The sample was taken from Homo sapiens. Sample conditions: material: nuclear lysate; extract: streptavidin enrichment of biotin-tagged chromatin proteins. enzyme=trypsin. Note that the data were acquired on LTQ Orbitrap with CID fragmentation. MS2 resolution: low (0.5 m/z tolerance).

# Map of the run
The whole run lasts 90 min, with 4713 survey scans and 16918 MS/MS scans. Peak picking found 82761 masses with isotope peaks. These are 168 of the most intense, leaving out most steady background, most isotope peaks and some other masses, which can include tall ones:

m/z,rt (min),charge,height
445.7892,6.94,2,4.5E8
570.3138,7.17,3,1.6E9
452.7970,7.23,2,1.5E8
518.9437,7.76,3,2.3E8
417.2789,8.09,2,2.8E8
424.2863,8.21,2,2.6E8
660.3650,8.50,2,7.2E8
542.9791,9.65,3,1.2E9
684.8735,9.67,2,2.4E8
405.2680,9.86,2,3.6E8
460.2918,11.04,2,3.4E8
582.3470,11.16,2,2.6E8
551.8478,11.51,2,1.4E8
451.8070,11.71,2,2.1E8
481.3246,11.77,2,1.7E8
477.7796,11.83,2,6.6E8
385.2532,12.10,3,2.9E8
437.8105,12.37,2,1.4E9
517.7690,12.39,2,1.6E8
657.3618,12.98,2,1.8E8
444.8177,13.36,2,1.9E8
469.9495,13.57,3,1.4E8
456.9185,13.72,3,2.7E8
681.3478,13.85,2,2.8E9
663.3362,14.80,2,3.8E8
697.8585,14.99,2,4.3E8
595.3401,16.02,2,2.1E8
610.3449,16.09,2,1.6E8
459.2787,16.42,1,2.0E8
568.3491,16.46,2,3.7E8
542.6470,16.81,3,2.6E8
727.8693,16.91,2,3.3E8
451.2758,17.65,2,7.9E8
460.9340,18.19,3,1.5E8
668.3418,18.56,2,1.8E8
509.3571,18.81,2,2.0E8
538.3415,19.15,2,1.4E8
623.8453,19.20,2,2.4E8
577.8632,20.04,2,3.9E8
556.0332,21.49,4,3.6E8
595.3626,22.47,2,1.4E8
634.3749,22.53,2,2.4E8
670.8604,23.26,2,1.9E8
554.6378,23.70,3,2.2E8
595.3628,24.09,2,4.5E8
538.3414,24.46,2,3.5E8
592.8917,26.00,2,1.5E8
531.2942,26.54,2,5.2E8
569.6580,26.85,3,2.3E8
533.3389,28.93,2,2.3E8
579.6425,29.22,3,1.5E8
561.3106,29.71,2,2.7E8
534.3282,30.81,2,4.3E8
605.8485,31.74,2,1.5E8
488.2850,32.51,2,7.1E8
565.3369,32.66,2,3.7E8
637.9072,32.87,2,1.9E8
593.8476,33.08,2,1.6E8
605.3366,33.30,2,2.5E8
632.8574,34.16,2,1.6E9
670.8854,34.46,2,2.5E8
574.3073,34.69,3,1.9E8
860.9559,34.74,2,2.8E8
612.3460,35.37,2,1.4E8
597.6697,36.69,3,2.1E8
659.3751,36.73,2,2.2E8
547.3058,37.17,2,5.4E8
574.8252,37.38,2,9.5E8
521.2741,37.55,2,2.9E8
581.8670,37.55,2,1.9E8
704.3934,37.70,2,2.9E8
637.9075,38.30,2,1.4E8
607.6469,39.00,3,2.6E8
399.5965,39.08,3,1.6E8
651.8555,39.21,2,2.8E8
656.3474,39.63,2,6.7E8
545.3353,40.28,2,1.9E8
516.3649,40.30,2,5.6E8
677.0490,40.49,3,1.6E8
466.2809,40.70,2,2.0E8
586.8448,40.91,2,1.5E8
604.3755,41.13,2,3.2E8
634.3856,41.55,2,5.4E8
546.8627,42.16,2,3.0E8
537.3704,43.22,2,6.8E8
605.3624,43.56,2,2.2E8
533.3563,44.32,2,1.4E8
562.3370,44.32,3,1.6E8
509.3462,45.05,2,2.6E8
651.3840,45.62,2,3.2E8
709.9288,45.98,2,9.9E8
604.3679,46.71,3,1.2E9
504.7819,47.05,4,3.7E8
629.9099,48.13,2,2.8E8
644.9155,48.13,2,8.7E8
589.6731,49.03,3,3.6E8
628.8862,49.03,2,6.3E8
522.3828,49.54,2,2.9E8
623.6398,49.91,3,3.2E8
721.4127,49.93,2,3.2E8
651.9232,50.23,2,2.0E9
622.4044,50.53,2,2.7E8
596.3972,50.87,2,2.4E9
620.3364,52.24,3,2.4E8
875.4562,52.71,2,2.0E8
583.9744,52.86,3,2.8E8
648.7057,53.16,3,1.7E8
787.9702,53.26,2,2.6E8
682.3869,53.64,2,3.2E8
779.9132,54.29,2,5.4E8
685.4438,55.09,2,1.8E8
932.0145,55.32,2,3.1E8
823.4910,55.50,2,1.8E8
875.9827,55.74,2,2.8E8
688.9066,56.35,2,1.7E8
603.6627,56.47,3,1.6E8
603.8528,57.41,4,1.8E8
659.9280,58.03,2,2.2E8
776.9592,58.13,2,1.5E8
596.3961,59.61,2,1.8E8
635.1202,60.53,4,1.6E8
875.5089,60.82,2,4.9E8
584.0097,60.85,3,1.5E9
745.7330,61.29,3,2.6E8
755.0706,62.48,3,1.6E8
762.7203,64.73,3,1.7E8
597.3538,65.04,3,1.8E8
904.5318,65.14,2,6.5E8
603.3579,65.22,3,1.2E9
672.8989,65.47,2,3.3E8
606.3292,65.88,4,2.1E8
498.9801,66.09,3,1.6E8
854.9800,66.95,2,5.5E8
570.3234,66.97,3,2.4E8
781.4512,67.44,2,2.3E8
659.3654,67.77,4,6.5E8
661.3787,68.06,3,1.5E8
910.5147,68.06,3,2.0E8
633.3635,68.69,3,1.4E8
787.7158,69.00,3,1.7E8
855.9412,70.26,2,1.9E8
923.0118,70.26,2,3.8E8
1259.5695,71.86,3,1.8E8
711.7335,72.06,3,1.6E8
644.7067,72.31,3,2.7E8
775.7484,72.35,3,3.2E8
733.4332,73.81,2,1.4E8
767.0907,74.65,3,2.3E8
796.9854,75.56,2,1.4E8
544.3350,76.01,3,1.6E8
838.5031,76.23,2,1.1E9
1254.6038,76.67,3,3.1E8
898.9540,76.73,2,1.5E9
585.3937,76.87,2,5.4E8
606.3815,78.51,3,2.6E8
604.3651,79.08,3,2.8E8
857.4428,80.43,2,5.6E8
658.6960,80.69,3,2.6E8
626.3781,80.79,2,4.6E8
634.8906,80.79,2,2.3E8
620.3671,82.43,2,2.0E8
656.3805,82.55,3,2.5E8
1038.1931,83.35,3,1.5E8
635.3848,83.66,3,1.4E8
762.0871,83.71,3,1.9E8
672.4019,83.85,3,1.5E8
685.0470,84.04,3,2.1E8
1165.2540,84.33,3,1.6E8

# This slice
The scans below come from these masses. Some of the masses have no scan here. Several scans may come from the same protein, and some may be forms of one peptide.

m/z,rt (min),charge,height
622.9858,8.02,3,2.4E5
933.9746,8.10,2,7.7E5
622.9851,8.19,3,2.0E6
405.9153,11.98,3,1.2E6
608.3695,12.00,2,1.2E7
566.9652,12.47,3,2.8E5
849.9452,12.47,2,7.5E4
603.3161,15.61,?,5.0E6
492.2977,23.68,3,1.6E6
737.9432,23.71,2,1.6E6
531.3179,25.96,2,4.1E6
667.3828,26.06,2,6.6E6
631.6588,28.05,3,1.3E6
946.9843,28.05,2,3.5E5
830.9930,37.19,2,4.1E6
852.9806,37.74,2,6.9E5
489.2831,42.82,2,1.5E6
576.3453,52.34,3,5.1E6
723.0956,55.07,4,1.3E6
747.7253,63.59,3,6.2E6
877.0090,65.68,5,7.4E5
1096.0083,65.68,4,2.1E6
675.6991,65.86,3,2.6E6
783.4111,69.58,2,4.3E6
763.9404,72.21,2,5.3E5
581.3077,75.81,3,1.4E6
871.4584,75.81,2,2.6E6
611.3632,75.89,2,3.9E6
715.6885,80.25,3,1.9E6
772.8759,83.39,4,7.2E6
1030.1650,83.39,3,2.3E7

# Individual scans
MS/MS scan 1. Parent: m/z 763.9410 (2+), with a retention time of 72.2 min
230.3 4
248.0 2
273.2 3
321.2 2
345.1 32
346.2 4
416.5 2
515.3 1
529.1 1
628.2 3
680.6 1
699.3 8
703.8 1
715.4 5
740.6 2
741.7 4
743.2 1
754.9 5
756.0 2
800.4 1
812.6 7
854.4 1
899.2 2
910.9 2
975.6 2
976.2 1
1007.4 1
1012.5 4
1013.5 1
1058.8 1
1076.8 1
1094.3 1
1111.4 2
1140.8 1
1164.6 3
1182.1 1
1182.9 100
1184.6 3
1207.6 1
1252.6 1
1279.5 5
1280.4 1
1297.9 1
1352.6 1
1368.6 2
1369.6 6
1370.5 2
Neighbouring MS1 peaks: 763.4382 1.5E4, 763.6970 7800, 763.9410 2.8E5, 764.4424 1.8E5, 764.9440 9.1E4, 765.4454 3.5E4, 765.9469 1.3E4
Likeliest peptide: (+229.16)-N(+0.98)AVLAIYTIYR
Confidence: firm, 99%
From: Coatomer subunit beta (COPB1, P53618)
Ion assignments:
| m/z | ion |
|---|---|
| 321.2 | y(2)-NH3 |
| 345.1 | b(1) |
| 628.2 | b(4) |
| 699.3 | b(5) |
| 715.4 | y(5) |
| 754.9 | p-H2O 2+ |
| 812.6 | b(6) |
| 1012.5 | y(8) |
| 1013.5 | y(8) M+1 |
| 1164.6 | y(10)-H2O |
| 1182.9 | y(10) |

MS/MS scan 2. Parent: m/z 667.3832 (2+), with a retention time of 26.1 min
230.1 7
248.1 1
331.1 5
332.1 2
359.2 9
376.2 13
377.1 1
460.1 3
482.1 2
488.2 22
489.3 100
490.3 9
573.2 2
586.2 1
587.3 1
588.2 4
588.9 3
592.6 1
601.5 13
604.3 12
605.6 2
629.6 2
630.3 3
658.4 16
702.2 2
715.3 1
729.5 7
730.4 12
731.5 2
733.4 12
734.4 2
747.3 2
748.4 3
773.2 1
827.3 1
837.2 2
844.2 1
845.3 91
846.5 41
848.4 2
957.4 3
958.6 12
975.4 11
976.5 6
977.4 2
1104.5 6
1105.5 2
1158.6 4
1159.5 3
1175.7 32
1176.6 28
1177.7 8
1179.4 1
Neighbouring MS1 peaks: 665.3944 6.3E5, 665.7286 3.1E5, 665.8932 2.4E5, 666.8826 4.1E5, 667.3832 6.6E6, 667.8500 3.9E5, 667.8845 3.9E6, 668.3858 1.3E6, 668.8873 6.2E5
Likeliest peptide: (+229.16)-EELEDLK(+229.16)
Confidence: speculative, 35%
Not ruled out: (+229.16)-EEIEDLK(+229.16) (speculative, 35%); (+229.16)-EELEDIK(+229.16) (speculative, 25%)
The sequence fits with Ile and with Leu.
From: A-kinase anchor protein 9 (AKAP9, Q99996) (or a close relative)
Ion assignments (first sequence):
| m/z | ion |
|---|---|
| 331.1 | a(1) |
| 359.2 | b(1) |
| 376.2 | y(1) |
| 377.1 | y(1) M+1 |
| 460.1 | a(2) |
| 488.2 | b(2) |
| 489.3 | y(2) |
| 490.3 | y(2) M+1 |
| 573.2 | a(3) |
| 601.5 | b(3) |
| 604.3 | y(3) |
| 658.4 | p-H2O 2+ |
| 730.4 | b(4) |
| 731.5 | b(4) M+1 |
| 733.4 | y(4) |
| 734.4 | y(4) M+1 |
| 827.3 | b(5)-H2O |
| 845.3 | b(5) |
| 957.4 | y(6)-H2O |
| 958.6 | b(6) or y(6)-NH3 |
| 975.4 | y(6) |
| 976.5 | y(6) M+1 |

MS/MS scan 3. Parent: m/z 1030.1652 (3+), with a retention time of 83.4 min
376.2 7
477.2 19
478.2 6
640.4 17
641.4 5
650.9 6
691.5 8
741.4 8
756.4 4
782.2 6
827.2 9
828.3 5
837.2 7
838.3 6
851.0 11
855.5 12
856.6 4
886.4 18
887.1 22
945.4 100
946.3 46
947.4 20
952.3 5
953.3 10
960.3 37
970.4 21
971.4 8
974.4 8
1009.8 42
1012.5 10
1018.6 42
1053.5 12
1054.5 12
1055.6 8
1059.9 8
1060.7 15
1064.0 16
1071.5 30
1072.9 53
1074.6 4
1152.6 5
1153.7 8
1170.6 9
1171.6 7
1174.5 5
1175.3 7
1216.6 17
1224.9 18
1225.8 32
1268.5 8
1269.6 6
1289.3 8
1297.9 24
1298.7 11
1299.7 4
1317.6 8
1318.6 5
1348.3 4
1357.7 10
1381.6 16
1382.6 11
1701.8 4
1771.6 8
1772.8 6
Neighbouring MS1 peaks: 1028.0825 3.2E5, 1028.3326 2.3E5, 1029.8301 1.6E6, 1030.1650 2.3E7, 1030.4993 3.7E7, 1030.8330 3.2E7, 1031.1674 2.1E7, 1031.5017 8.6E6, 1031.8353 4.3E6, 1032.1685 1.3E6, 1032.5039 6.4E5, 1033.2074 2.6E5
Likeliest peptide: (+229.16)-YEEMYPPEIGDFAFVTDNTYTK(+229.16)
Confidence: firm, 99%
From: G2/mitotic-specific cyclin-B1 (CCNB1, P14635)
Ion assignments:
| m/z | ion |
|---|---|
| 376.2 | y(1) |
| 477.2 | y(2) |
| 478.2 | y(2) M+1 |
| 640.4 | y(3) |
| 641.4 | y(3) M+1 |
| 741.4 | y(4) |
| 782.2 | b(4) |
| 851.0 | b(12) 2+ |
| 855.5 | y(5) |
| 856.6 | y(5) M+1 |
| 886.4 | b(13) 2+ |
| 945.4 | b(5) |
| 946.3 | b(5) M+1 |
| 960.3 | b(14) 2+ |
| 970.4 | y(6) |
| 971.4 | y(6) M+1 |
| 1009.8 | b(15) 2+ |
| 1053.5 | y(7)-H2O |
| 1054.5 | y(7)-NH3 |
| 1055.6 | y(7)-NH3 M+1 |
| 1059.9 | b(16) 2+ |
| 1064.0 | y(17)-NH3 2+ or y(17)-H2O 2+ |
| 1071.5 | y(7) |
| 1072.9 | y(17) 2+ |
| 1152.6 | y(8)-H2O |
| 1170.6 | y(8) |
| 1171.6 | y(8) M+1 |
| 1174.5 | b(18) 2+ |
| 1224.9 | b(19) 2+ |
| 1268.5 | b(8) |
| 1269.6 | b(8) M+1 |
| 1317.6 | y(9) |
| 1318.6 | y(9) M+1 |
| 1381.6 | b(9) |
| 1382.6 | b(9) M+1 |

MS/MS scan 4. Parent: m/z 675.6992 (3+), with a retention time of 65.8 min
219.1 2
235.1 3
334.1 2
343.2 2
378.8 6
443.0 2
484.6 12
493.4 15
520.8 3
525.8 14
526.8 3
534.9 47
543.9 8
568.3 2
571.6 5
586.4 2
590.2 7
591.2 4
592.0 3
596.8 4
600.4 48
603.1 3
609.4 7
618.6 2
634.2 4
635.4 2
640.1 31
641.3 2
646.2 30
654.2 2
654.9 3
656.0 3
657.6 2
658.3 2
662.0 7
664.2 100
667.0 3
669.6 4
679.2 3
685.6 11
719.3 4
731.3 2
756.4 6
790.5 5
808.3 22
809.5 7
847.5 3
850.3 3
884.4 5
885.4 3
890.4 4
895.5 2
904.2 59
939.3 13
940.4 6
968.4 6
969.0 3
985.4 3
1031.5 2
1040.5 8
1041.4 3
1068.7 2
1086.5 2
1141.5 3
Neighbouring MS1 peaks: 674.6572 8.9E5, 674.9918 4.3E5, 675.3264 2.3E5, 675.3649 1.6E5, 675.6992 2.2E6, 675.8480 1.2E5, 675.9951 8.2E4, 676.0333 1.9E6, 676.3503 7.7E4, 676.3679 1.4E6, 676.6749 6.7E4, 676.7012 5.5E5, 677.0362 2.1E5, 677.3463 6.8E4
Likeliest peptide: (+229.16)-VGVTVAQTTMEPHLLEA
Confidence: firm, 99%
From: Glutamine--tRNA ligase (QARS1, P47897)
Ion assignments:
| m/z | ion |
|---|---|
| 219.1 | y(2) |
| 484.6 | b(8)-H2O 2+ |
| 493.4 | b(8) 2+ |
| 520.8 | y(9) 2+ |
| 534.9 | b(9)-H2O 2+ |
| 543.9 | b(9) 2+ |
| 600.4 | b(10)-H2O 2+ |
| 609.4 | b(10) 2+ |
| 679.2 | y(6) |
| 756.4 | b(6) |
| 808.3 | y(7) |
| 809.5 | y(7) M+1 |
| 847.5 | b(14) 2+ |
| 884.4 | b(7) |
| 885.4 | b(7) M+1 |
| 904.2 | b(15) 2+ |
| 939.3 | y(8) |
| 940.4 | y(8) M+1 |
| 985.4 | b(8) |
| 1040.5 | y(9) |
| 1041.4 | y(9) M+1 |
| 1086.5 | b(9) |
| 1141.5 | y(10) |

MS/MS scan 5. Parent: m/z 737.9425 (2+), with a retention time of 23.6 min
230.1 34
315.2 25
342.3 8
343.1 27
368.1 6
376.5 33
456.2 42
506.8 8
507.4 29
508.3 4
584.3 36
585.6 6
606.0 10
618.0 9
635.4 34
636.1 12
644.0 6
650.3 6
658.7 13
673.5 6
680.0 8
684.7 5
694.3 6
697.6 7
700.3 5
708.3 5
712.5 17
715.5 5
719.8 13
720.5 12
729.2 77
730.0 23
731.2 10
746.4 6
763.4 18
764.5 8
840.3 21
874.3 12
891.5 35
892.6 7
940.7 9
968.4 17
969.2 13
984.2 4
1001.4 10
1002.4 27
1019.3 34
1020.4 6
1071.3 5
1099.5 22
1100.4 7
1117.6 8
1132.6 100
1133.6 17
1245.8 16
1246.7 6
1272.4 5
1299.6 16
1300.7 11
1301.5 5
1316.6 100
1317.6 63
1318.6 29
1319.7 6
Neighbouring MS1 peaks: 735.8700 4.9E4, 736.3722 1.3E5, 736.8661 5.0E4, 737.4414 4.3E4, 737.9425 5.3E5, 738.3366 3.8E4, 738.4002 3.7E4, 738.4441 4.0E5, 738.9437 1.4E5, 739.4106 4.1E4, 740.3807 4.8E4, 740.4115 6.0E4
Likeliest peptide: (+229.16)-ILQQQQMK(+229.16)
Confidence: firm, 99%
From: CREB-binding protein (CREBBP, Q92793)
Ion assignments:
| m/z | ion |
|---|---|
| 315.2 | a(1) |
| 343.1 | b(1) |
| 376.5 | y(1) |
| 456.2 | b(2) |
| 507.4 | y(2) |
| 508.3 | y(2) M+1 |
| 584.3 | b(3) |
| 635.4 | y(3) |
| 694.3 | b(4)-H2O |
| 712.5 | b(4) |
| 729.2 | p-H2O 2+ |
| 746.4 | y(4)-NH3 |
| 763.4 | y(4) |
| 764.5 | y(4) M+1 |
| 840.3 | b(5) |
| 874.3 | y(5)-NH3 |
| 891.5 | y(5) |
| 892.6 | y(5) M+1 |
| 968.4 | b(6) |
| 969.2 | b(6) M+1 |
| 1002.4 | y(6)-NH3 |
| 1019.3 | y(6) |
| 1020.4 | y(6) M+1 |
| 1099.5 | b(7) |
| 1100.4 | b(7) M+1 |
| 1132.6 | y(7) |
| 1133.6 | y(7) M+1 |

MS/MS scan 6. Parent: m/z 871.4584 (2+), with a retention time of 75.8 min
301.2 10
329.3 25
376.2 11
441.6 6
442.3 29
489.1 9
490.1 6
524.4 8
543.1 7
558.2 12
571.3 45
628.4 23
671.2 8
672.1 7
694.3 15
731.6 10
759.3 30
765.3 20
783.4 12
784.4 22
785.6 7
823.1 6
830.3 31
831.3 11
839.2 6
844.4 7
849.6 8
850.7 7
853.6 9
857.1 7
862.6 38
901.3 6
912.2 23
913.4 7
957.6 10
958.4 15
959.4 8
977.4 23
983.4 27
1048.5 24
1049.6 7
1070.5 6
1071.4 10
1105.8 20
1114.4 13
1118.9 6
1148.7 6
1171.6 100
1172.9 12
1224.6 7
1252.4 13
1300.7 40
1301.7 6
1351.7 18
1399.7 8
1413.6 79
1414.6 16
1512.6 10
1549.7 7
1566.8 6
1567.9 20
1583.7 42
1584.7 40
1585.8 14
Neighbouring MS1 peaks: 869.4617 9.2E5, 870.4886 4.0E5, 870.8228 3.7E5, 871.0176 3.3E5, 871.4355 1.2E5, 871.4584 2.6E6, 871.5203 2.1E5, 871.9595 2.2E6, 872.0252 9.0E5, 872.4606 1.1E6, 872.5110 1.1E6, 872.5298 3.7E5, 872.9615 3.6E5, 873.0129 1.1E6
Likeliest peptide: (+229.16)-VLEGMAFAGFVSER
Confidence: firm, 99%
From: Myotubularin-related protein 5 (SBF1, O95248)
Ion assignments:
| m/z | ion |
|---|---|
| 301.2 | a(1) |
| 329.3 | b(1) |
| 442.3 | b(2) |
| 543.1 | a(3) |
| 558.2 | y(10) 2+ |
| 571.3 | b(3) |
| 628.4 | b(4) |
| 694.3 | y(6) |
| 759.3 | b(5) |
| 765.3 | y(7) |
| 830.3 | b(6) |
| 831.3 | b(6) M+1 |
| 862.6 | p-H2O 2+ |
| 912.2 | y(8) |
| 913.4 | y(8) M+1 |
| 977.4 | b(7) |
| 983.4 | y(9) |
| 1048.5 | b(8) |
| 1049.6 | b(8) M+1 |
| 1114.4 | y(10) |
| 1171.6 | y(11) |
| 1224.6 | a(10) |
| 1252.4 | b(10) |
| 1300.7 | y(12) |
| 1301.7 | y(12) M+1 |
| 1351.7 | b(11) |
| 1413.6 | y(13) |
| 1414.6 | y(13) M+1 |
| 1549.7 | b(13)-H2O |
| 1567.9 | b(13) |

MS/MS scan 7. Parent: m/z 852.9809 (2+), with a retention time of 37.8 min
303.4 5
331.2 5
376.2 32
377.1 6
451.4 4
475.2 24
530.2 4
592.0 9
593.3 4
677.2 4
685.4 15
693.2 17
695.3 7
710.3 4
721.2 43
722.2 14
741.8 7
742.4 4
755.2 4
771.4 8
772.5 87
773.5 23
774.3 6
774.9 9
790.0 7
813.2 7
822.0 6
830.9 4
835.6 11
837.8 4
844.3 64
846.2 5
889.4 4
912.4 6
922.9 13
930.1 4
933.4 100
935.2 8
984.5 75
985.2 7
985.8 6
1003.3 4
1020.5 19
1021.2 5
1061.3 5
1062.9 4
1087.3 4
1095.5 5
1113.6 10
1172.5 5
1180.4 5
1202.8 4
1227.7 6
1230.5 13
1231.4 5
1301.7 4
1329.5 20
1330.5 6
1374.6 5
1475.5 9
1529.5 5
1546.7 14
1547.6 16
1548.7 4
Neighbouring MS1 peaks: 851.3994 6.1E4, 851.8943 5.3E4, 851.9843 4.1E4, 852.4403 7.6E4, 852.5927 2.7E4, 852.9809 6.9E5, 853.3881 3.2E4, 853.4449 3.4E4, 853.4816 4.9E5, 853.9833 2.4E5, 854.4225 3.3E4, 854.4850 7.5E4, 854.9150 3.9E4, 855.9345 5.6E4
Likeliest peptide: (+229.16)-TFNEPDSPIVK(+229.16)
Confidence: firm, 99%
From: Bromodomain and WD repeat-containing protein 3 (BRWD3, Q6RI45)
Ion assignments:
| m/z | ion |
|---|---|
| 331.2 | b(1) |
| 376.2 | y(1) |
| 377.1 | y(1) M+1 |
| 475.2 | y(2) |
| 592.0 | b(3) |
| 685.4 | y(4) |
| 693.2 | a(4) |
| 721.2 | b(4) |
| 722.2 | b(4) M+1 |
| 772.5 | y(5) |
| 773.5 | y(5) M+1 |
| 844.3 | p-H2O 2+ |
| 933.4 | b(6) |
| 984.5 | y(7) |
| 1003.3 | b(7)-NH3 |
| 1020.5 | b(7) |
| 1095.5 | y(8)-H2O |
| 1113.6 | y(8) |
| 1227.7 | y(9) |
| 1230.5 | b(9) |
| 1231.4 | b(9) M+1 |
| 1329.5 | b(10) |
| 1330.5 | b(10) M+1 |
| 1374.6 | y(10) |

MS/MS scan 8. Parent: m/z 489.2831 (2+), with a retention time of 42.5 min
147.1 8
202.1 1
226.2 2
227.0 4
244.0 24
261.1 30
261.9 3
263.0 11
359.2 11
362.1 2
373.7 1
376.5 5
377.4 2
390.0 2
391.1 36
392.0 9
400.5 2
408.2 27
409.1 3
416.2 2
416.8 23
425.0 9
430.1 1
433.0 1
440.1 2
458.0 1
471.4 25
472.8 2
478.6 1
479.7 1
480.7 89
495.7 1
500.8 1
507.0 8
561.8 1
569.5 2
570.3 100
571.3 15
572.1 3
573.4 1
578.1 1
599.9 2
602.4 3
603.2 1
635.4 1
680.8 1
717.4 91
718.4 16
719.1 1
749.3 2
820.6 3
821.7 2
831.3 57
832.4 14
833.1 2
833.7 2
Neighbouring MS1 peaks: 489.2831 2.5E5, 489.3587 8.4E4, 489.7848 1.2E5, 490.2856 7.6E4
Likeliest peptide: (+229.16)-LGAVFNQ
Confidence: firm, 99%
From: Splicing factor 3B subunit 3 (SF3B3, Q15393)
Ion assignments:
| m/z | ion |
|---|---|
| 147.1 | y(1) |
| 244.0 | y(2)-NH3 |
| 261.1 | y(2) |
| 390.0 | y(3)-H2O |
| 391.1 | y(3)-NH3 |
| 392.0 | y(3)-NH3 M+1 |
| 408.2 | y(3) |
| 409.1 | y(3) M+1 |
| 471.4 | b(3) |
| 480.7 | p-H2O 2+ |
| 507.0 | y(4) |
| 570.3 | b(4) |
| 571.3 | b(4) M+1 |
| 717.4 | b(5) |
| 718.4 | b(5) M+1 |
| 831.3 | b(6) |
| 832.4 | b(6) M+1 |

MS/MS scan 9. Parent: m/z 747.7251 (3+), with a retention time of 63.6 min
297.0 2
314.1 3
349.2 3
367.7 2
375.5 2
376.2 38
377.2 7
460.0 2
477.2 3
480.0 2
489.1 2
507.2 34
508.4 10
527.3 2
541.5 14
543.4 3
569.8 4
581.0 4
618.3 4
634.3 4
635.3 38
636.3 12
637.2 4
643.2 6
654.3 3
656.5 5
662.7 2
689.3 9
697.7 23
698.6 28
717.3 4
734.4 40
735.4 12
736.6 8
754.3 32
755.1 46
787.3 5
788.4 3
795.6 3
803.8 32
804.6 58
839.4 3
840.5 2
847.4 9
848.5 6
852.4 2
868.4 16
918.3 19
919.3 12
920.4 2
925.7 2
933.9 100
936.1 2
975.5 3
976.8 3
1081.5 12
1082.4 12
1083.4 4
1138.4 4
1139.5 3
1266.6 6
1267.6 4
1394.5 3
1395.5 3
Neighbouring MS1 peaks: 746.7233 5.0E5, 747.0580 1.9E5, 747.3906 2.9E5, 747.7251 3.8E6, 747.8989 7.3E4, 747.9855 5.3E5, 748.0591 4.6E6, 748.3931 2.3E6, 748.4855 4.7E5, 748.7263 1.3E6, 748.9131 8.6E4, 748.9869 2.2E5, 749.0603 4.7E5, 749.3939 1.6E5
Likeliest peptide: (+229.16)-AELDEMYGQQIVQMK(+229.16)
Confidence: firm, 99%
From: A-kinase anchor protein 9 (AKAP9, Q99996)
Ion assignments:
| m/z | ion |
|---|---|
| 367.7 | y(4) 2+ |
| 376.2 | y(1) |
| 377.2 | y(1) M+1 |
| 507.2 | y(2) |
| 508.4 | y(2) M+1 |
| 541.5 | b(7) 2+ |
| 569.8 | b(8) 2+ |
| 618.3 | y(3)-NH3 |
| 635.3 | y(3) |
| 636.3 | y(3) M+1 |
| 689.3 | b(10)-H2O 2+ or b(10)-NH3 2+ |
| 697.7 | b(10) 2+ |
| 717.3 | y(4)-NH3 |
| 734.4 | y(4) |
| 735.4 | y(4) M+1 |
| 754.3 | b(11) 2+ |
| 787.3 | b(5) |
| 803.8 | b(12) 2+ |
| 847.4 | y(5) |
| 848.5 | y(5) M+1 |
| 868.4 | b(13) 2+ |
| 918.3 | b(6) |
| 919.3 | b(6) M+1 |
| 933.9 | b(14) 2+ |
| 975.5 | y(6) |
| 1081.5 | b(7) |
| 1138.4 | b(8) |
| 1139.5 | b(8) M+1 |
| 1266.6 | b(9) |
| 1267.6 | b(9) M+1 |
| 1394.5 | b(10) |
| 1395.5 | b(10) M+1 |

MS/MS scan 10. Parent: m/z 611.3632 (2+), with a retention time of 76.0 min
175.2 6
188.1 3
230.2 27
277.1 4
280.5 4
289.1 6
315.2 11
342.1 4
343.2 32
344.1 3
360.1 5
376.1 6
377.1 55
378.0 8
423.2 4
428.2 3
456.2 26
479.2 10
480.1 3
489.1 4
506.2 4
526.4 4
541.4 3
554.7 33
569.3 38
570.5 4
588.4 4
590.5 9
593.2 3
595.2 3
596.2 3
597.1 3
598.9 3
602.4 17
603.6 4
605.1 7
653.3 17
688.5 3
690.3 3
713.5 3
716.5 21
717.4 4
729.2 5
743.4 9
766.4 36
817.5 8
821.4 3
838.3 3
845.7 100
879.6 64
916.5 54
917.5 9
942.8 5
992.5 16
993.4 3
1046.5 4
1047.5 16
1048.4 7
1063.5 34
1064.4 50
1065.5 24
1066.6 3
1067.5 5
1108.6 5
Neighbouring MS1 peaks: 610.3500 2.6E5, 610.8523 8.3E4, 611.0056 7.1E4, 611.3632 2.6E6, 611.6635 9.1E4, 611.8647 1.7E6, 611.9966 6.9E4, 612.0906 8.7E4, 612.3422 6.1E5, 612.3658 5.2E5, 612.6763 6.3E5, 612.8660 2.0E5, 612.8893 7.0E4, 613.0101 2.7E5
Likeliest peptide: (+229.16)-LLLFEAMR
Confidence: firm, 99%
From: Glutamine--tRNA ligase (QARS1, P47897)
Ion assignments:
| m/z | ion |
|---|---|
| 175.2 | y(1) |
| 289.1 | y(2)-NH3 |
| 315.2 | a(1) |
| 343.2 | b(1) |
| 360.1 | y(3)-NH3 |
| 377.1 | y(3) |
| 378.0 | y(3) M+1 |
| 428.2 | a(2) |
| 456.2 | b(2) |
| 489.1 | y(4)-NH3 |
| 506.2 | y(4) |
| 541.4 | a(3) |
| 569.3 | b(3) |
| 570.5 | b(3) M+1 |
| 602.4 | p-H2O 2+ |
| 653.3 | y(5) |
| 716.5 | b(4) |
| 717.4 | b(4) M+1 |
| 766.4 | y(6) |
| 817.5 | a(5) |
| 879.6 | y(7) |
| 916.5 | b(6) |
| 917.5 | b(6) M+1 |
| 1047.5 | b(7) |
| 1048.4 | b(7) M+1 |

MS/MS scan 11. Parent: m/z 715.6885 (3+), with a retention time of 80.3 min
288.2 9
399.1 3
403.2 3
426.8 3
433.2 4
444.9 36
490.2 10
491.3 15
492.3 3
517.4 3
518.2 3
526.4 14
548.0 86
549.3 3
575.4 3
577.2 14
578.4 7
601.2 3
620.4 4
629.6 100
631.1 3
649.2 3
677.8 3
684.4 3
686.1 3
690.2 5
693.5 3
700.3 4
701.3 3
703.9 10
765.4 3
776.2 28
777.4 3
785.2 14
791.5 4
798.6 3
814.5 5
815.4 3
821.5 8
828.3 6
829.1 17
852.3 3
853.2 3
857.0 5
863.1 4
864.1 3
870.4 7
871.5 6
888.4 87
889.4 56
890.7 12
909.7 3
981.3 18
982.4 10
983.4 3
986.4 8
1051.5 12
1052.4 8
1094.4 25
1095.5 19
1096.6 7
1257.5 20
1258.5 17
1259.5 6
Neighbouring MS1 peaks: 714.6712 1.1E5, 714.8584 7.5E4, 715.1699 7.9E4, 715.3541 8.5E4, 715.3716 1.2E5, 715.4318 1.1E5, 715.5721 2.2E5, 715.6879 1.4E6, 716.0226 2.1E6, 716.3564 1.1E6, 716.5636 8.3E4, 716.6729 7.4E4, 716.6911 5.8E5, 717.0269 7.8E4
Likeliest peptide: (+229.16)-MSSWMELYPTISSDIR
Confidence: firm, 99%
From: Pre-mRNA-processing factor 40 homolog A (PRPF40A, O75400)
Ion assignments:
| m/z | ion |
|---|---|
| 288.2 | y(2) |
| 403.2 | y(3) |
| 444.9 | y(8) 2+ |
| 490.2 | y(4) |
| 491.3 | b(6) 2+ |
| 526.4 | y(9) 2+ |
| 548.0 | b(7) 2+ |
| 577.2 | y(5) |
| 578.4 | y(5) M+1 |
| 629.6 | b(8) 2+ |
| 677.8 | b(9) 2+ |
| 703.9 | y(12)-H2O 2+ |
| 785.2 | b(11) 2+ |
| 791.5 | y(7) |
| 852.3 | b(5) |
| 870.4 | y(8)-H2O |
| 888.4 | y(8) |
| 889.4 | y(8) M+1 |
| 981.3 | b(6) |
| 982.4 | b(6) M+1 |
| 1051.5 | y(9) |
| 1052.4 | y(9) M+1 |
| 1094.4 | b(7) |
| 1095.5 | b(7) M+1 |
| 1257.5 | b(8) |
| 1258.5 | b(8) M+1 |

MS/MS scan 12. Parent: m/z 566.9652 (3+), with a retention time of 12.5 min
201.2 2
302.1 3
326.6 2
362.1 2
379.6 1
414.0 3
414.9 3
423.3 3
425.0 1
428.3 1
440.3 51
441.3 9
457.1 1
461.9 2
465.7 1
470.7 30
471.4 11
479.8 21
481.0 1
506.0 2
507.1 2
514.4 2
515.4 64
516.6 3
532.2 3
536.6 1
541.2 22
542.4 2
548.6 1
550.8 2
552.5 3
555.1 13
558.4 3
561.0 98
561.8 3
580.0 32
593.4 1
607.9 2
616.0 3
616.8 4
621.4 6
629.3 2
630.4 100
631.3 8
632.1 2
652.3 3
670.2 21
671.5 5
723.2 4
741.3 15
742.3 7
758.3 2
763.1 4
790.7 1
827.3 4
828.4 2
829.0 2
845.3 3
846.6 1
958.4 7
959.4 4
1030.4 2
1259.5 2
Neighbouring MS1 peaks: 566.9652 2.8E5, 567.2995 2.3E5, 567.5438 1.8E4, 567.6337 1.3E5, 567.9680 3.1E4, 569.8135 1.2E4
Likeliest peptide: (+229.16)-SNTPESIAETPPAR
Confidence: firm, 99%
From: Insulin receptor substrate 2 (IRS2, Q9Y4H2)
Ion assignments:
| m/z | ion |
|---|---|
| 440.3 | y(4) |
| 441.3 | y(4) M+1 |
| 470.7 | b(7)-H2O 2+ |
| 471.4 | y(9) 2+ |
| 479.8 | b(7) 2+ |
| 515.4 | b(8) 2+ |
| 532.2 | b(3) |
| 541.2 | y(5) |
| 542.4 | y(5) M+1 |
| 561.0 | p-H2O 3+ |
| 580.0 | b(9) 2+ |
| 621.4 | b(10)-H2O 2+ |
| 629.3 | b(4) |
| 630.4 | b(10) 2+ |
| 652.3 | y(6)-H2O |
| 670.2 | y(6) |
| 741.3 | y(7) |
| 742.3 | y(7) M+1 |
| 758.3 | b(5) |
| 763.1 | b(13) 2+ |
| 827.3 | b(6)-H2O |
| 845.3 | b(6) |
| 958.4 | b(7) |
| 959.4 | b(7) M+1 |
| 1259.5 | b(10) |

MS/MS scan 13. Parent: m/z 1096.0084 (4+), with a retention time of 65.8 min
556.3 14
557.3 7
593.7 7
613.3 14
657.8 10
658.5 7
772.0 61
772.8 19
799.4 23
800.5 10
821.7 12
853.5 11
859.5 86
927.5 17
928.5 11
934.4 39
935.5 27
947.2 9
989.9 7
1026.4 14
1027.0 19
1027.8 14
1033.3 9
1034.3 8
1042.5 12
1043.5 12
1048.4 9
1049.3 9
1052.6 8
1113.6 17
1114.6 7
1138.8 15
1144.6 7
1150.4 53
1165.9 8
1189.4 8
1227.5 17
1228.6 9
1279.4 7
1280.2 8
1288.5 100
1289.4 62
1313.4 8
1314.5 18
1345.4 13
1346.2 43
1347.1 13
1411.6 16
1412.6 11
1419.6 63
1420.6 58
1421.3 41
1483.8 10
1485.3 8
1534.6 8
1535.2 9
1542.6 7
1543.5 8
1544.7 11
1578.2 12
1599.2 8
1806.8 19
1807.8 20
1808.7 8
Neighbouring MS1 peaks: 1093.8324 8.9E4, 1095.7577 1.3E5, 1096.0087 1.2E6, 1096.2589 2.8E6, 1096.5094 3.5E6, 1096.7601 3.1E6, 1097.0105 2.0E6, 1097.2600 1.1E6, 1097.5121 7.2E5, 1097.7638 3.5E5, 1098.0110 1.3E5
Likeliest peptide: (+229.16)-NVLGWQDANSTEFDPTTSHPVVVDMPEHNPGQMGGTMR
Confidence: firm, 99%
From: CTP synthase 1 (CTPS1, P17812)
Ion assignments:
| m/z | ion |
|---|---|
| 556.3 | b(3) |
| 557.3 | b(3) M+1 |
| 593.7 | y(11) 2+ |
| 613.3 | b(4) |
| 657.8 | y(12) 2+ or b(10) 2+ |
| 772.0 | y(14) 2+ |
| 799.4 | b(5) |
| 800.5 | b(5) M+1 |
| 859.5 | y(24) 3+ |
| 927.5 | b(6) |
| 928.5 | b(6) M+1 |
| 934.4 | y(9) |
| 935.5 | y(9) M+1 |
| 1026.4 | y(19) 2+ |
| 1042.5 | b(7) |
| 1048.4 | y(10) |
| 1113.6 | b(8) |
| 1114.6 | b(8) M+1 |
| 1138.8 | y(21) 2+ |
| 1165.9 | b(19) 2+ |
| 1227.5 | b(9) |
| 1228.6 | b(9) M+1 |
| 1288.5 | y(24) 2+ |
| 1313.4 | b(22) 2+ |
| 1314.5 | y(12) |
| 1345.4 | y(25) 2+ |
| 1411.6 | y(13) |
| 1412.6 | y(13) M+1 |
| 1419.6 | y(26) 2+ |
| 1483.8 | y(27) 2+ |
| 1534.6 | y(28) 2+ or b(26) 2+ |
| 1542.6 | y(14) |
| 1543.5 | y(14) M+1 |
| 1544.7 | b(12) |
| 1578.2 | y(29) 2+ |
| 1599.2 | b(27) 2+ |
| 1806.8 | b(14) |
| 1807.8 | b(14) M+1 |

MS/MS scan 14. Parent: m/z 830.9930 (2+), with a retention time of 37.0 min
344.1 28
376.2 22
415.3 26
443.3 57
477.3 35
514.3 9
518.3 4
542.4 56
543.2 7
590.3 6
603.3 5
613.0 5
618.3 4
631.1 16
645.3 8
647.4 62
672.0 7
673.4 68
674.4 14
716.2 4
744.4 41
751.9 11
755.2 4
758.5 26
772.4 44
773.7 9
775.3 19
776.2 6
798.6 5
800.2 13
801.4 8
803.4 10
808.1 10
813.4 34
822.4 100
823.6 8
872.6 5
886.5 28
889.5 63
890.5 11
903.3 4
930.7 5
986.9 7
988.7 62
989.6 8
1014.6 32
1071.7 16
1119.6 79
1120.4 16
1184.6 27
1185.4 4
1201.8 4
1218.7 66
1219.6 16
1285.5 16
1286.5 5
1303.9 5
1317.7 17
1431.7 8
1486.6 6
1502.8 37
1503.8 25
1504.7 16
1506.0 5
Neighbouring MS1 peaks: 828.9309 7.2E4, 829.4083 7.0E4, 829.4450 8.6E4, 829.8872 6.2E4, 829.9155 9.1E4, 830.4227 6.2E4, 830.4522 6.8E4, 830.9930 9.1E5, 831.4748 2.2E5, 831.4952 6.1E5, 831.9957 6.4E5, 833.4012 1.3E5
Likeliest peptide: (+229.16)-NVVMVNQGLTK(+229.16)
Confidence: firm, 99%
From: G2/mitotic-specific cyclin-B1 (CCNB1, P14635)
Ion assignments:
| m/z | ion |
|---|---|
| 344.1 | b(1) |
| 376.2 | y(1) |
| 415.3 | a(2) |
| 443.3 | b(2) |
| 477.3 | y(2) |
| 514.3 | a(3) |
| 542.4 | b(3) |
| 543.2 | b(3) M+1 |
| 590.3 | y(3) |
| 645.3 | a(4) |
| 647.4 | y(4) |
| 673.4 | b(4) |
| 674.4 | b(4) M+1 |
| 758.5 | y(5)-NH3 |
| 772.4 | b(5) |
| 775.3 | y(5) |
| 776.2 | y(5) M+1 |
| 822.4 | p-H2O 2+ |
| 872.6 | y(6)-NH3 |
| 886.5 | b(6) |
| 889.5 | y(6) |
| 890.5 | y(6) M+1 |
| 988.7 | y(7) |
| 989.6 | y(7) M+1 |
| 1014.6 | b(7) |
| 1071.7 | b(8) |
| 1119.6 | y(8) |
| 1120.4 | y(8) M+1 |
| 1184.6 | b(9) |
| 1201.8 | y(9)-NH3 |
| 1218.7 | y(9) |
| 1219.6 | y(9) M+1 |
| 1317.7 | y(10) |

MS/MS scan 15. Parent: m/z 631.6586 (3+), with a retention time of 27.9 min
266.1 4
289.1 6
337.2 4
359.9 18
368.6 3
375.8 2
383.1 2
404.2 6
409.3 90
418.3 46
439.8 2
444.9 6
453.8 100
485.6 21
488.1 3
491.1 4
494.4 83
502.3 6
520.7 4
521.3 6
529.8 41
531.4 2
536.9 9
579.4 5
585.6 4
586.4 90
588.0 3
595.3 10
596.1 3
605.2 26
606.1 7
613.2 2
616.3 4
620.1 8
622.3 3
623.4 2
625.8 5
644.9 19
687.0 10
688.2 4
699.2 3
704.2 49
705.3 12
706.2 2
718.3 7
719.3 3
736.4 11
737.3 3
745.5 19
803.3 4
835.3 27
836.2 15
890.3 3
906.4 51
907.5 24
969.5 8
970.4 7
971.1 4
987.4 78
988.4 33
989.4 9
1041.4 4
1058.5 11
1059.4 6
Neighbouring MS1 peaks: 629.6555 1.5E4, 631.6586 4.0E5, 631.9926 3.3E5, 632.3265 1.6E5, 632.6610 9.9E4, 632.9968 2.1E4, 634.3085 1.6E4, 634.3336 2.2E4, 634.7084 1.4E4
Likeliest peptide: (+229.16)-GSNFTVAPSVVNSDNR
Confidence: firm, 99%
From: Rho GTPase-activating protein 21 (ARHGAP21, Q5T5U3)
Ion assignments:
| m/z | ion |
|---|---|
| 289.1 | y(2) |
| 404.2 | y(3) |
| 418.3 | b(6) 2+ |
| 453.8 | b(7) 2+ |
| 488.1 | b(3) |
| 491.1 | y(4) |
| 494.4 | y(9) 2+ |
| 502.3 | b(8) 2+ |
| 529.8 | y(10) 2+ |
| 536.9 | b(9)-H2O 2+ |
| 579.4 | y(11) 2+ |
| 586.4 | b(10)-H2O 2+ |
| 595.3 | b(10) 2+ |
| 605.2 | y(5) |
| 606.1 | y(5) M+1 |
| 644.9 | b(11) 2+ |
| 704.2 | y(6) |
| 705.3 | y(6) M+1 |
| 718.3 | b(5)-H2O |
| 736.4 | b(5) or b(13)-H2O 2+ |
| 745.5 | b(13) 2+ |
| 803.3 | y(7) |
| 835.3 | b(6) |
| 836.2 | b(6) M+1 |
| 890.3 | y(8) |
| 906.4 | b(7) |
| 907.5 | b(7) M+1 |
| 987.4 | y(9) |
| 988.4 | y(9) M+1 |
| 1041.4 | y(10)-NH3 |
| 1058.5 | y(10) |
| 1059.4 | y(10) M+1 |

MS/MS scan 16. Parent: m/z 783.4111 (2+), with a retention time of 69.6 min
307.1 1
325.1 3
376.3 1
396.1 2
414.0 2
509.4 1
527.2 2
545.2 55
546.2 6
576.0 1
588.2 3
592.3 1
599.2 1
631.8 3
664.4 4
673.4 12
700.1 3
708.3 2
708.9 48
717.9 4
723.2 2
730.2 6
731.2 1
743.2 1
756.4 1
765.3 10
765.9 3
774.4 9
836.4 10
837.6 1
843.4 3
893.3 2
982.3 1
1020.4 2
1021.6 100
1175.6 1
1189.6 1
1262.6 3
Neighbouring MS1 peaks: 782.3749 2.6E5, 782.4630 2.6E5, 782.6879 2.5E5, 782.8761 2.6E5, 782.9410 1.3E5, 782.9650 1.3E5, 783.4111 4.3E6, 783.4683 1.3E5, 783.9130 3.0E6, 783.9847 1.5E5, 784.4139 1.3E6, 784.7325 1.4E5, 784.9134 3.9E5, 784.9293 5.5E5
Likeliest peptide: (+229.16)-FTNMLGQPGSTAL
Confidence: firm, 99%
From: Pre-mRNA-processing factor 40 homolog A (PRPF40A, O75400)
Ion assignments:
| m/z | ion |
|---|---|
| 527.2 | y(6)-H2O |
| 545.2 | y(6) |
| 546.2 | y(6) M+1 |
| 673.4 | y(7) |
| 723.2 | b(4) |
| 730.2 | y(8) |
| 731.2 | y(8) M+1 |
| 774.4 | p-H2O 2+ |
| 836.4 | b(5) |
| 843.4 | y(9) |
| 893.3 | b(6) |
| 1021.6 | b(7) |
| 1175.6 | b(9) |
| 1262.6 | b(10) |

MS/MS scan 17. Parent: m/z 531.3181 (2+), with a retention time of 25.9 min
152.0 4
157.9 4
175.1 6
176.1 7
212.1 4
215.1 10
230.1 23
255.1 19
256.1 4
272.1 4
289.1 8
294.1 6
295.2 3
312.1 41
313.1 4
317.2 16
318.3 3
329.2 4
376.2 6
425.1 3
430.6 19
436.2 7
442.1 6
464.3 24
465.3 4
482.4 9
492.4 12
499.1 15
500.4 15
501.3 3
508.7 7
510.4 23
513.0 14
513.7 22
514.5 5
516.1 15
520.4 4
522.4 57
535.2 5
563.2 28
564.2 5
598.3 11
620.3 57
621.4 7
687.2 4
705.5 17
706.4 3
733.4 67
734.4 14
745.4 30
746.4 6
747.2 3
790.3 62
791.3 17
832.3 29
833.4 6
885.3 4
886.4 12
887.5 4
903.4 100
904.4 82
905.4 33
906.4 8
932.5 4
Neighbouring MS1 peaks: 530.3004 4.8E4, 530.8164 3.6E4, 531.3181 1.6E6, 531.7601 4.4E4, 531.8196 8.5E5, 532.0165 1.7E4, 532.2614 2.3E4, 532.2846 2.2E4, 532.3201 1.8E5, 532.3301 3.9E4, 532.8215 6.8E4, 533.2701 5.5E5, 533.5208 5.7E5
Likeliest peptide: (+229.16)-SFVGLGPR
Confidence: firm, 99%
From: Nuclear factor 1 C-type (NFIC, P08651)
Ion assignments:
| m/z | ion |
|---|---|
| 175.1 | y(1) |
| 255.1 | y(2)-NH3 |
| 272.1 | y(2) |
| 289.1 | a(1) |
| 312.1 | y(3)-NH3 |
| 317.2 | b(1) |
| 329.2 | y(3) |
| 436.2 | a(2) |
| 442.1 | y(4) |
| 464.3 | b(2) |
| 465.3 | b(2) M+1 |
| 499.1 | y(5) |
| 522.4 | p-H2O 2+ |
| 535.2 | a(3) |
| 563.2 | b(3) |
| 564.2 | b(3) M+1 |
| 598.3 | y(6) |
| 620.3 | b(4) |
| 621.4 | b(4) M+1 |
| 733.4 | b(5) |
| 734.4 | b(5) M+1 |
| 745.4 | y(7) |
| 746.4 | y(7) M+1 |
| 790.3 | b(6) |
| 791.3 | b(6) M+1 |

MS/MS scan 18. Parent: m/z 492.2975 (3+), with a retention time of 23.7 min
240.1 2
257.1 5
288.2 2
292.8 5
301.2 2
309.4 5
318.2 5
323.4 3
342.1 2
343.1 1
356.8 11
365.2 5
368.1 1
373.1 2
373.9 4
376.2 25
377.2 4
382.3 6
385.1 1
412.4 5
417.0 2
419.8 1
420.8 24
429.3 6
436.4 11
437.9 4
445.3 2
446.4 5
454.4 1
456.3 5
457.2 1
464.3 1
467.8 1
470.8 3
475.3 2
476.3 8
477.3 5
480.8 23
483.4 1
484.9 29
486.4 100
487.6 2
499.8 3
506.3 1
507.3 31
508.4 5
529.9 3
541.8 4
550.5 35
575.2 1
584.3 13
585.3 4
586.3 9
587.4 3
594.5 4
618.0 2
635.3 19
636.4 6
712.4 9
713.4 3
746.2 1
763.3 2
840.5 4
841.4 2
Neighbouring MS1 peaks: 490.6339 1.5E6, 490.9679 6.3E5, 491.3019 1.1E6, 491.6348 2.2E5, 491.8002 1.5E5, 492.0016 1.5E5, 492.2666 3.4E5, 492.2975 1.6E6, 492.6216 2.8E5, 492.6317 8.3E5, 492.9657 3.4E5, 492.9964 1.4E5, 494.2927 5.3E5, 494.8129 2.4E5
Same neutral mass as scan 5, at another charge and at about the same time. The peaks in common include that scan's b(2), b(3), b(4), b(5), y(1), y(2) and y(3).
Likeliest peptide: (+229.16)-ILQQQQMK(+229.16)
Confidence: firm, 99%
From: CREB-binding protein (CREBBP, Q92793)
Ion assignments:
| m/z | ion |
|---|---|
| 356.8 | b(4) 2+ |
| 376.2 | y(1) |
| 377.2 | y(1) M+1 |
| 382.3 | y(4) 2+ |
| 420.8 | b(5) 2+ |
| 446.4 | y(5) 2+ |
| 456.3 | b(2) |
| 457.2 | b(2) M+1 |
| 476.3 | b(6)-H2O 2+ or b(6)-NH3 2+ |
| 484.9 | b(6) 2+ |
| 486.4 | p-H2O 3+ |
| 507.3 | y(2) |
| 508.4 | y(2) M+1 |
| 550.5 | b(7) 2+ |
| 584.3 | b(3) |
| 585.3 | b(3) M+1 |
| 635.3 | y(3) |
| 636.4 | y(3) M+1 |
| 712.4 | b(4) |
| 713.4 | b(4) M+1 |
| 840.5 | b(5) |
| 841.4 | b(5) M+1 |

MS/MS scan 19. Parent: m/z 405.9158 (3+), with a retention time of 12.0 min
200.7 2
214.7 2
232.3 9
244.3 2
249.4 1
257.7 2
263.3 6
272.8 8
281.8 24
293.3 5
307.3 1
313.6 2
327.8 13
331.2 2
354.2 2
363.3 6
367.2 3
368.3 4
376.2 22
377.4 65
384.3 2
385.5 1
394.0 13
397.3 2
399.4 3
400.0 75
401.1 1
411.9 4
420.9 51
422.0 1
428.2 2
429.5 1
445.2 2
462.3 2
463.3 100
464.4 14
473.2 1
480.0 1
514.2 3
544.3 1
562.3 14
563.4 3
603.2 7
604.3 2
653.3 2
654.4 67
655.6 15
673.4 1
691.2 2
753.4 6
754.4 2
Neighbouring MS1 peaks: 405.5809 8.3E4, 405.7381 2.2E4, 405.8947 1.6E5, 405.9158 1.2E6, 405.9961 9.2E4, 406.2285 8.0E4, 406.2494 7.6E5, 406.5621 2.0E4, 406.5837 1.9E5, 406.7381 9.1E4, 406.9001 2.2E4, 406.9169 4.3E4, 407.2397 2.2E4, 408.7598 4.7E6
Likeliest peptide: (+229.16)-TPPEVSK(+229.16)
Confidence: firm, 99%
From: Splicing factor 3B subunit 3 (SF3B3, Q15393)
Ion assignments:
| m/z | ion |
|---|---|
| 232.3 | y(2) 2+ |
| 281.8 | y(3) 2+ |
| 327.8 | b(4) 2+ |
| 368.3 | b(5)-H2O 2+ |
| 376.2 | y(1) |
| 377.4 | b(5) 2+ |
| 400.0 | p-H2O 3+ |
| 411.9 | b(6)-H2O 2+ |
| 420.9 | b(6) 2+ |
| 428.2 | b(2) |
| 463.3 | y(2) |
| 464.4 | y(2) M+1 |
| 562.3 | y(3) |
| 563.4 | y(3) M+1 |
| 654.4 | b(4) |
| 753.4 | b(5) |
| 754.4 | b(5) M+1 |

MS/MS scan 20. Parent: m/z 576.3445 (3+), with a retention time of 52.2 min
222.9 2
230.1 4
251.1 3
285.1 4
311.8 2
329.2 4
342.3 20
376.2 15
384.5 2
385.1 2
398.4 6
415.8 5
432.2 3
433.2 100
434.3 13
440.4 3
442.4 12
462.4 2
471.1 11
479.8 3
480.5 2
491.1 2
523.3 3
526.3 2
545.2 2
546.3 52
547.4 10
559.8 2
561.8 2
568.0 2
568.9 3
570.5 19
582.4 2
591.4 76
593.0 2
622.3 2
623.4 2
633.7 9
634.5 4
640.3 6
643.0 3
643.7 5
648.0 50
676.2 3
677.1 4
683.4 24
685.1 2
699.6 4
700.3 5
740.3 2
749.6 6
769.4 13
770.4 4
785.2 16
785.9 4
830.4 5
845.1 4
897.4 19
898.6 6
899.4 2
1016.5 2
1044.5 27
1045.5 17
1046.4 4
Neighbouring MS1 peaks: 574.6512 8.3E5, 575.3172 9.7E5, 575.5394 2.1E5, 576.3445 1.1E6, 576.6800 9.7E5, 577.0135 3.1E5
Likeliest peptide: (+229.16)-VLPTEQFHLGK(+229.16)
Confidence: firm, 99%
From: Probable ATP-dependent RNA helicase DDX56 (DDX56, Q9NY93)
Ion assignments:
| m/z | ion |
|---|---|
| 329.2 | b(1) |
| 342.3 | y(4) 2+ |
| 376.2 | y(1) |
| 415.8 | y(5) 2+ |
| 433.2 | y(2) |
| 434.3 | y(2) M+1 |
| 442.4 | b(2) |
| 479.8 | y(6) 2+ |
| 546.3 | y(3) |
| 547.4 | y(3) M+1 |
| 570.5 | p-H2O 3+ |
| 591.4 | b(8) 2+ |
| 622.3 | b(4)-H2O |
| 640.3 | b(4) |
| 648.0 | b(9) 2+ |
| 683.4 | y(4) |
| 769.4 | b(5) |
| 770.4 | b(5) M+1 |
| 830.4 | y(5) |
| 897.4 | b(6) |
| 898.6 | b(6) M+1 |
| 1044.5 | b(7) |
| 1045.5 | b(7) M+1 |

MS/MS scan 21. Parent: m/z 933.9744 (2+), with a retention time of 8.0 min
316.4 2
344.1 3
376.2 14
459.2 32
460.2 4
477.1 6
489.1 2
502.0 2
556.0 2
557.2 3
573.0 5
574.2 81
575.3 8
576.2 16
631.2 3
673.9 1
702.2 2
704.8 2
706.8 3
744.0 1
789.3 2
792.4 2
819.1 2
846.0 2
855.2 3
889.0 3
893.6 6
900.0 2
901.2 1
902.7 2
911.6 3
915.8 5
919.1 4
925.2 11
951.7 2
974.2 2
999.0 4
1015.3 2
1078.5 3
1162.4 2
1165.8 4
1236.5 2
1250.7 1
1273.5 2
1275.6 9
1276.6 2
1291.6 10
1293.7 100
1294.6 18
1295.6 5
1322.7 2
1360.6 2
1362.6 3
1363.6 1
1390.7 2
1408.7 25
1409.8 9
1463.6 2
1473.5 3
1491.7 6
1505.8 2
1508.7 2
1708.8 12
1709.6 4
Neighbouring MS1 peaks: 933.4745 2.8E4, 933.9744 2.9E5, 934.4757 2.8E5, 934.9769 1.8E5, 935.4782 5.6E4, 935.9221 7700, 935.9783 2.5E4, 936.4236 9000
Likeliest peptide: (+229.16)-NDN(+0.98)GASGQTSESIK(+229.16)
Confidence: firm, 98%
From: SAFB-like transcription modulator (SLTM, Q9NWH9)
Ion assignments:
| m/z | ion |
|---|---|
| 344.1 | b(1) |
| 376.2 | y(1) |
| 459.2 | b(2) |
| 460.2 | b(2) M+1 |
| 557.2 | b(3)-NH3 |
| 574.2 | b(3) |
| 575.3 | b(3) M+1 |
| 576.2 | y(3) |
| 631.2 | b(4) |
| 702.2 | b(5) |
| 789.3 | b(6) |
| 792.4 | y(5) |
| 893.6 | y(6) |
| 925.2 | p-H2O 2+ |
| 1078.5 | y(8) |
| 1275.6 | y(11)-H2O |
| 1291.6 | b(11) |
| 1293.7 | y(11) |
| 1294.6 | y(11) M+1 |
| 1408.7 | y(12) |
| 1409.8 | y(12) M+1 |
| 1473.5 | b(13)-H2O |
| 1491.7 | b(13) |

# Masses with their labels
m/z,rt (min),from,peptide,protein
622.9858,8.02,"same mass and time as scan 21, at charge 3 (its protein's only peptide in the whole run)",(+229.16)-NDN(+0.98)GASGQTSESIK(+229.16),SLTM (rests on one peptide)
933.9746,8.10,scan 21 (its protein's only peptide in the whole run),(+229.16)-NDN(+0.98)GASGQTSESIK(+229.16),SLTM (rests on one peptide)
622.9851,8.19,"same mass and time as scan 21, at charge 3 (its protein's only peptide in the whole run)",(+229.16)-NDN(+0.98)GASGQTSESIK(+229.16),SLTM (rests on one peptide)
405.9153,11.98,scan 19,(+229.16)-TPPEVSK(+229.16),SF3B3
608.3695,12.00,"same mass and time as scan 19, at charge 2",(+229.16)-TPPEVSK(+229.16),SF3B3
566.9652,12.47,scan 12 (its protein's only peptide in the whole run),(+229.16)-SNTPESIAETPPAR,IRS2 (rests on one peptide)
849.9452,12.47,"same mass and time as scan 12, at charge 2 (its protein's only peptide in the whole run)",(+229.16)-SNTPESIAETPPAR,IRS2 (rests on one peptide)
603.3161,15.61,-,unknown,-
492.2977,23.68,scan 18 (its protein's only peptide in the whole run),(+229.16)-ILQQQQMK(+229.16),CREBBP (rests on one peptide)
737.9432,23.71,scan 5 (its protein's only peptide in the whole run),(+229.16)-ILQQQQMK(+229.16),CREBBP (rests on one peptide)
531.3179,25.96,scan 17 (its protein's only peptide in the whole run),(+229.16)-SFVGLGPR,NFIC (rests on one peptide)
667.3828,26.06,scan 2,(+229.16)-EELEDLK(+229.16) (I or L uncertain),AKAP9 (or a close relative)
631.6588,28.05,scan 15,(+229.16)-GSNFTVAPSVVNSDNR,ARHGAP21
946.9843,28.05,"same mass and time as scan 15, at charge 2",(+229.16)-GSNFTVAPSVVNSDNR,ARHGAP21
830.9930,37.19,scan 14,(+229.16)-NVVMVNQGLTK(+229.16),CCNB1
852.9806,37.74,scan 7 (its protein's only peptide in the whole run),(+229.16)-TFNEPDSPIVK(+229.16),BRWD3 (rests on one peptide)
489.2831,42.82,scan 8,(+229.16)-LGAVFNQ,SF3B3
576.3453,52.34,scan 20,(+229.16)-VLPTEQFHLGK(+229.16),DDX56
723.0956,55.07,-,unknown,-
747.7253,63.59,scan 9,(+229.16)-AELDEMYGQQIVQMK(+229.16),AKAP9
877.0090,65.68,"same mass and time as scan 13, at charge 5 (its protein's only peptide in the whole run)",(+229.16)-NVLGWQDANSTEFDPTTSHPVVVDMPEHNPGQMGGTMR,CTPS1 (rests on one peptide)
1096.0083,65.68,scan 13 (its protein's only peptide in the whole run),(+229.16)-NVLGWQDANSTEFDPTTSHPVVVDMPEHNPGQMGGTMR,CTPS1 (rests on one peptide)
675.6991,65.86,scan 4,(+229.16)-VGVTVAQTTMEPHLLEA,QARS1
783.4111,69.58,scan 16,(+229.16)-FTNMLGQPGSTAL,PRPF40A
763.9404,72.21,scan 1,(+229.16)-N(+0.98)AVLAIYTIYR,COPB1
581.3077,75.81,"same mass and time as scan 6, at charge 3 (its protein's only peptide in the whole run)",(+229.16)-VLEGMAFAGFVSER,SBF1 (rests on one peptide)
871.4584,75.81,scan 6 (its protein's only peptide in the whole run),(+229.16)-VLEGMAFAGFVSER,SBF1 (rests on one peptide)
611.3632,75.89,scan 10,(+229.16)-LLLFEAMR,QARS1
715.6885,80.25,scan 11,(+229.16)-MSSWMELYPTISSDIR,PRPF40A
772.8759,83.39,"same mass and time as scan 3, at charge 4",(+229.16)-YEEMYPPEIGDFAFVTDNTYTK(+229.16),CCNB1
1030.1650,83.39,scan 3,(+229.16)-YEEMYPPEIGDFAFVTDNTYTK(+229.16),CCNB1

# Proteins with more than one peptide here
- Scans 2 and 9: 2 peptides of A-kinase anchor protein 9 (AKAP9, Q99996). These scans cover residues 435-449 and 3240-3246 of its 3907 residues. 1 of the peptides could also come from a close relative.
- Scans 3 and 14: 2 peptides of G2/mitotic-specific cyclin-B1 (CCNB1, P14635). These scans cover residues 258-279 and 386-396 of its 433 residues.
- Scans 4 and 10: 2 peptides of Glutamine--tRNA ligase (QARS1, P47897). These scans cover residues 384-391 and 539-555 of its 775 residues.
- Scans 8 and 19: 2 peptides of Splicing factor 3B subunit 3 (SF3B3, Q15393). These scans cover residues 770-776 and 1200-1206 of its 1217 residues.
- Scans 11 and 16: 2 peptides of Pre-mRNA-processing factor 40 homolog A (PRPF40A, O75400). These scans cover residues 630-658 of its 957 residues.